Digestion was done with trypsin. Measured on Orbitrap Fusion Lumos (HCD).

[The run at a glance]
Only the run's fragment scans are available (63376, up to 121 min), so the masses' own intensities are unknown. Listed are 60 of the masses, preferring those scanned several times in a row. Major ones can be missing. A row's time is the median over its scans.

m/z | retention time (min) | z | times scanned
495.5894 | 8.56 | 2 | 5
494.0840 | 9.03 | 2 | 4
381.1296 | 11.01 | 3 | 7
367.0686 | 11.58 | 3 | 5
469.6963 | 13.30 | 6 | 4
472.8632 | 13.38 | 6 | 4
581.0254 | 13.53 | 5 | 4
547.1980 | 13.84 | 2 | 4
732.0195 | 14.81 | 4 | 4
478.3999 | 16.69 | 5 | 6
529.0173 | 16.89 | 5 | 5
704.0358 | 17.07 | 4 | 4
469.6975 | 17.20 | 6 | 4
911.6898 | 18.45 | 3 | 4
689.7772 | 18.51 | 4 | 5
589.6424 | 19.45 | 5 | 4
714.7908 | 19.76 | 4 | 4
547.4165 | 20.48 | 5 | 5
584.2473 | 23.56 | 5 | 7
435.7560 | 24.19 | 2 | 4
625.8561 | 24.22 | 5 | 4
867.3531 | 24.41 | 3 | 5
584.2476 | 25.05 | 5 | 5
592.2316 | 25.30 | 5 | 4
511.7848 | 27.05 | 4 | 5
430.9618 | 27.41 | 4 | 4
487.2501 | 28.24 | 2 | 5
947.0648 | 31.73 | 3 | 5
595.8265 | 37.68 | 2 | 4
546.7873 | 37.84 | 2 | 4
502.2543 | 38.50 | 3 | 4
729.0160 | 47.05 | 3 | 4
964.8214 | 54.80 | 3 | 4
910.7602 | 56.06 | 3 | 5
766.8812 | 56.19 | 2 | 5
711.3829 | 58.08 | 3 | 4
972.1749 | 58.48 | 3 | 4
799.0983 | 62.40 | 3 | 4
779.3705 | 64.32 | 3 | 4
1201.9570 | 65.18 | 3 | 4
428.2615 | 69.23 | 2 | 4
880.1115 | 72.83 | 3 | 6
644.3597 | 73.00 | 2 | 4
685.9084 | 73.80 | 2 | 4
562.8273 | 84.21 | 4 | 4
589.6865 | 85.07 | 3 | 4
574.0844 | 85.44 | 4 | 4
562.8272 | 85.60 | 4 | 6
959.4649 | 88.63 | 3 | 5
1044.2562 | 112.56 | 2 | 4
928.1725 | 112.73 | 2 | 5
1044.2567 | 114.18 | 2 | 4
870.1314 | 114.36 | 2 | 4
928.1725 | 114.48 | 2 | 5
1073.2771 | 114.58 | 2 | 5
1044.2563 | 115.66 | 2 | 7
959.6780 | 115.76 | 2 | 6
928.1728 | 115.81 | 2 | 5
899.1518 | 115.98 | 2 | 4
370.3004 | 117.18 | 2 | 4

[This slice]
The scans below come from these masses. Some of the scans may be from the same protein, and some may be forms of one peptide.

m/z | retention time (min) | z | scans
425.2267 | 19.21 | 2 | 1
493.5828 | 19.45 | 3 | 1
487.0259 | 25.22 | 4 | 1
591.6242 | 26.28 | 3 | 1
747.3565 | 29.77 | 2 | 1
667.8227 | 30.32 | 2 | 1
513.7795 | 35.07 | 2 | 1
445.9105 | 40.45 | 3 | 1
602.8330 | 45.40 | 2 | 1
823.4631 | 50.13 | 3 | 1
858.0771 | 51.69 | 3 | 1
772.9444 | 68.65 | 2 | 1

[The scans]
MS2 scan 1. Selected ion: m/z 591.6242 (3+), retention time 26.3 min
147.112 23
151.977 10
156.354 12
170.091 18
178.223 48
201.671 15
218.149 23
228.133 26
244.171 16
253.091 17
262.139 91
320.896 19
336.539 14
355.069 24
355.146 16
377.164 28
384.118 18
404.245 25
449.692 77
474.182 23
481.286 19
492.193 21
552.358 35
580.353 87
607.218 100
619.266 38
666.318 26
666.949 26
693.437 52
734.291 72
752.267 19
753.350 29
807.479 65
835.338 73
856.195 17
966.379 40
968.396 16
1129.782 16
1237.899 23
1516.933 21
Annotated peaks: 147.112 = y1+; 218.149 = y2+; 619.266 = y7+; 734.291 = y8+; 835.338 = y9+; 966.379 = y10+; 481.286 = b5+; 580.353 = b6+; 693.437 = b7+; 807.479 = b8+; 404.245 = b8++; 552.358 = a6+
Proposed peptides: {"ARPVGVLNMTDDGGGDAK": "99%"}

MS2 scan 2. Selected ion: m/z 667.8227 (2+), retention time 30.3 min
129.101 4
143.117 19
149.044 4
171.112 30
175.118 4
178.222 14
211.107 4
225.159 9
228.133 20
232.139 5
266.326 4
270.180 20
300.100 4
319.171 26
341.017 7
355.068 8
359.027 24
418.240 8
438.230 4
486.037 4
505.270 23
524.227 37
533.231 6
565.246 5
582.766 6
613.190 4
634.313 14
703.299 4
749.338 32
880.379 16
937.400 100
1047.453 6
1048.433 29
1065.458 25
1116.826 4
Annotated peaks: 175.118 = y1+; 232.139 = y2+; 319.171 = y3+; 418.240 = y4+; 505.270 = y5+; 634.313 = y6+; 749.338 = y7+; 880.379 = y8+; 937.400 = y9+; 1065.458 = y10+; 533.231 = y10++; 582.766 = y11++; 171.112 = b2+; 270.180 = b3+; 1047.453 = y10-H2O+; 1048.433 = y10-NH3+; 524.227 = y10-H2O++; 438.230 = b5-NH3+; 143.117 = a2+; 228.133 = int. VQ
Proposed peptides: {"GLVQGMDESVSGR": "99%"}

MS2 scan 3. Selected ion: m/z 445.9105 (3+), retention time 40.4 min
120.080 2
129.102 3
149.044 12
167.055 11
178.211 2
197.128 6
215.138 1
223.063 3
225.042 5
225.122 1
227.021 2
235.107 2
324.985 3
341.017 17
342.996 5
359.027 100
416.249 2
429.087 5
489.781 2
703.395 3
Annotated peaks: 703.395 = y6+; 416.249 = y7++; 489.781 = y8++; 129.102 = y1-H2O+; 225.122 = b2-H2O+; 215.138 = a2+; 120.080 = F immonium
Proposed peptides: {"EIDFKDLNTLK": "90%"}

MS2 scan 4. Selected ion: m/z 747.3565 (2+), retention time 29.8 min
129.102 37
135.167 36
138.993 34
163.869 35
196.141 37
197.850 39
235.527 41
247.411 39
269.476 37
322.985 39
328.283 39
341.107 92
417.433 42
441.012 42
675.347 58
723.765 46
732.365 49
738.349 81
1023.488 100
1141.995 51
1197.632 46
Annotated peaks: 675.347 = y6+; 732.365 = y7+; 1023.488 = y10+; 129.102 = y1-H2O+; 341.107 = b4-NH3+; 738.349 = p-H2O++
Proposed peptides: {"QGGDLGSFGPGQM[Oxidation]VK": "60%", "something else": "40%"}

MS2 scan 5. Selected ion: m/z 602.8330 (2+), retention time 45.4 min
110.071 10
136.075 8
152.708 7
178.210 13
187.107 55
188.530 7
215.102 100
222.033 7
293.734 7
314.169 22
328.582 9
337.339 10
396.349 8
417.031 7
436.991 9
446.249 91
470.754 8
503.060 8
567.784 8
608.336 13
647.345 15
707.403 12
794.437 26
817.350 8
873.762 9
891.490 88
Annotated peaks: 608.336 = y5+; 707.403 = y6+; 794.437 = y7+; 891.490 = y8+; 446.249 = y8++; 215.102 = b2+; 314.169 = b3+; 187.107 = a2+; 136.075 = Y immonium
Proposed peptides: {"DVVPSVYNALK": "99%"}

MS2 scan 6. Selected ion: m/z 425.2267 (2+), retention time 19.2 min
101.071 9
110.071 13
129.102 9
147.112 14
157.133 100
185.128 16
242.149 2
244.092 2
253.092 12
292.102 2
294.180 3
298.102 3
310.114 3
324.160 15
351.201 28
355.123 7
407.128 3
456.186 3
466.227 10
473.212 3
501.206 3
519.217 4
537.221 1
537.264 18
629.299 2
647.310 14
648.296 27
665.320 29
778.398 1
Annotated peaks: 147.112 = y1+; 294.180 = y2+; 351.201 = y3+; 466.227 = y4+; 537.264 = y5+; 665.320 = y6+; 778.398 = y7+; 185.128 = b2+; 129.102 = y1-H2O+; 647.310 = y6-H2O+; 648.296 = y6-NH3+; 324.160 = y6-H2O++; 157.133 = a2+; 242.149 = int. IQ; 244.092 = int. ADG; 101.071 = Q immonium
Proposed peptides: {"AIQADGFK": "99%"}

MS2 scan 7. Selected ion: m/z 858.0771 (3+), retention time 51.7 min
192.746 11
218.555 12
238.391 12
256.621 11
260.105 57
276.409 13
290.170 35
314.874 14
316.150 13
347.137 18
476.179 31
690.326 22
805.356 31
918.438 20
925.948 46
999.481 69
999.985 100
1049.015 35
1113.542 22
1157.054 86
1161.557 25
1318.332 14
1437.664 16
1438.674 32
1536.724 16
Annotated peaks: 925.948 = y17++; 999.481 = y18++; 1049.015 = y19++; 1113.542 = y20++; 1157.054 = y21++; 260.105 = b2+; 347.137 = b3+; 476.179 = b4+; 316.150 = int. SEV; 999.985 = y18++ M+1
Proposed peptides: {"VC[Carbamidomethyl]SEVFGSAIVEFDKIDSAP[Oxidation]EEK": "30%", "something else": "70%"}

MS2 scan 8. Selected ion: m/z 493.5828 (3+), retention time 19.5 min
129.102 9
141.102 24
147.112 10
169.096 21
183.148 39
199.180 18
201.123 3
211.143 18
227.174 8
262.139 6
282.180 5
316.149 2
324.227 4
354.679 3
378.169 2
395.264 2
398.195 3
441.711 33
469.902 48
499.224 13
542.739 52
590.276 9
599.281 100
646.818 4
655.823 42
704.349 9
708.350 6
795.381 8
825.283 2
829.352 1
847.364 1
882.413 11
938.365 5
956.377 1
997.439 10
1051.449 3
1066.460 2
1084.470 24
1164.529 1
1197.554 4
Annotated peaks: 147.112 = y1+; 1197.554 = y12+; 599.281 = y12++; 211.143 = b2+; 282.180 = b3+; 129.102 = y1-H2O+; 590.276 = y12-H2O++; 183.148 = a2+
Proposed peptides: {"LPAGGQATPMSYTGK": "60%", "something else": "40%"}

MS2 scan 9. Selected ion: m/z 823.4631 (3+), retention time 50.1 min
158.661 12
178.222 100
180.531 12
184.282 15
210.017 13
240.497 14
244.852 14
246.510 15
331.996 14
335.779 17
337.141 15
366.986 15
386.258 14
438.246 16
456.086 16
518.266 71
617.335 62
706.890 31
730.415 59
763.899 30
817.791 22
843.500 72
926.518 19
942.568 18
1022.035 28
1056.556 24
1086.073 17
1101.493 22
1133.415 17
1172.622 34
Annotated peaks: 518.266 = y5+; 617.335 = y6+; 730.415 = y7+; 843.500 = y8+; 942.568 = y9+; 1172.622 = y11+; 1022.035 = y20++; 1086.073 = y21++; 763.899 = b15++; 926.518 = b18++; 817.791 = p-NH3+++
Proposed peptides: {"IALKDAGIDASKIDDVILVGGQTR": "90%"}

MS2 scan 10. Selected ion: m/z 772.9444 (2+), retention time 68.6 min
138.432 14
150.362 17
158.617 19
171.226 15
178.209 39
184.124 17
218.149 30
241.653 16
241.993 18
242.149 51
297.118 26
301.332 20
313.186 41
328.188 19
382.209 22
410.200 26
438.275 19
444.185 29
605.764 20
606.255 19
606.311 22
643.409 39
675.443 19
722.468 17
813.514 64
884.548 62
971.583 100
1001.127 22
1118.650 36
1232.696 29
Annotated peaks: 971.583 = y10+; 1118.650 = y11+; 1232.696 = y12+; 242.149 = b3+; 313.186 = b4+; 410.200 = b5-NH3+
Proposed peptides: {"GAIANFTAGLAQLLGK": "90%"}

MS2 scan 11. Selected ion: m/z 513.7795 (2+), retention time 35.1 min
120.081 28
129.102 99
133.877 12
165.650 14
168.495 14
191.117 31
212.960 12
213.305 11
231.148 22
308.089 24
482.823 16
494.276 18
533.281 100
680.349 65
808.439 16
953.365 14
Annotated peaks: 533.281 = y4+; 680.349 = y5+; 808.439 = y6+; 494.276 = b4+; 191.117 = a2+; 120.081 = F immonium
Proposed peptides: {"AFKFPFRN": "90%"}

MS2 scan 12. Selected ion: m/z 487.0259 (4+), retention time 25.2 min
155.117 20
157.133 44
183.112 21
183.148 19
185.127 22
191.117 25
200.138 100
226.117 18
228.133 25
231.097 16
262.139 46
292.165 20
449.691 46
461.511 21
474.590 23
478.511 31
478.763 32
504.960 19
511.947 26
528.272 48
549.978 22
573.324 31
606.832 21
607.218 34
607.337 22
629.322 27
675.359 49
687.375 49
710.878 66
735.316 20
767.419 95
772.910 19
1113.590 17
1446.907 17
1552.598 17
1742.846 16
Annotated peaks: 262.139 = y2+; 1113.590 = y10+; 606.832 = y11++; 675.359 = y12++; 710.878 = y13++; 767.419 = y14++; 511.947 = y14+++; 573.324 = y16+++; 228.133 = b2+; 200.138 = a2+; 157.133 = int. IA-CO; 185.127 = int. IA; 607.337 = y11++ M+1
Proposed peptides: {"NIAIIAHVDHGKTTLVDK": "90%"}

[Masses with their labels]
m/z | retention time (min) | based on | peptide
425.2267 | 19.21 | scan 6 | AIQADGFK
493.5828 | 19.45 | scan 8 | LPAGGQATPMSYTGK (uncertain)
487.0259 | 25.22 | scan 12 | NIAIIAHVDHGKTTLVDK
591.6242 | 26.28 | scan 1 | ARPVGVLNMTDDGGGDAK
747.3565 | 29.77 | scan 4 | QGGDLGSFGPGQM[Oxidation]VK (uncertain)
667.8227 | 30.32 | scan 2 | GLVQGMDESVSGR
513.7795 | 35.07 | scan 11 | AFKFPFRN
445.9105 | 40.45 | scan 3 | EIDFKDLNTLK
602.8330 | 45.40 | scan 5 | DVVPSVYNALK
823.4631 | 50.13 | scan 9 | IALKDAGIDASKIDDVILVGGQTR
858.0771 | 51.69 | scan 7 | VC[Carbamidomethyl]SEVFGSAIVEFDKIDSAP[Oxidation]EEK (only a guess)
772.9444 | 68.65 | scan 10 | GAIANFTAGLAQLLGK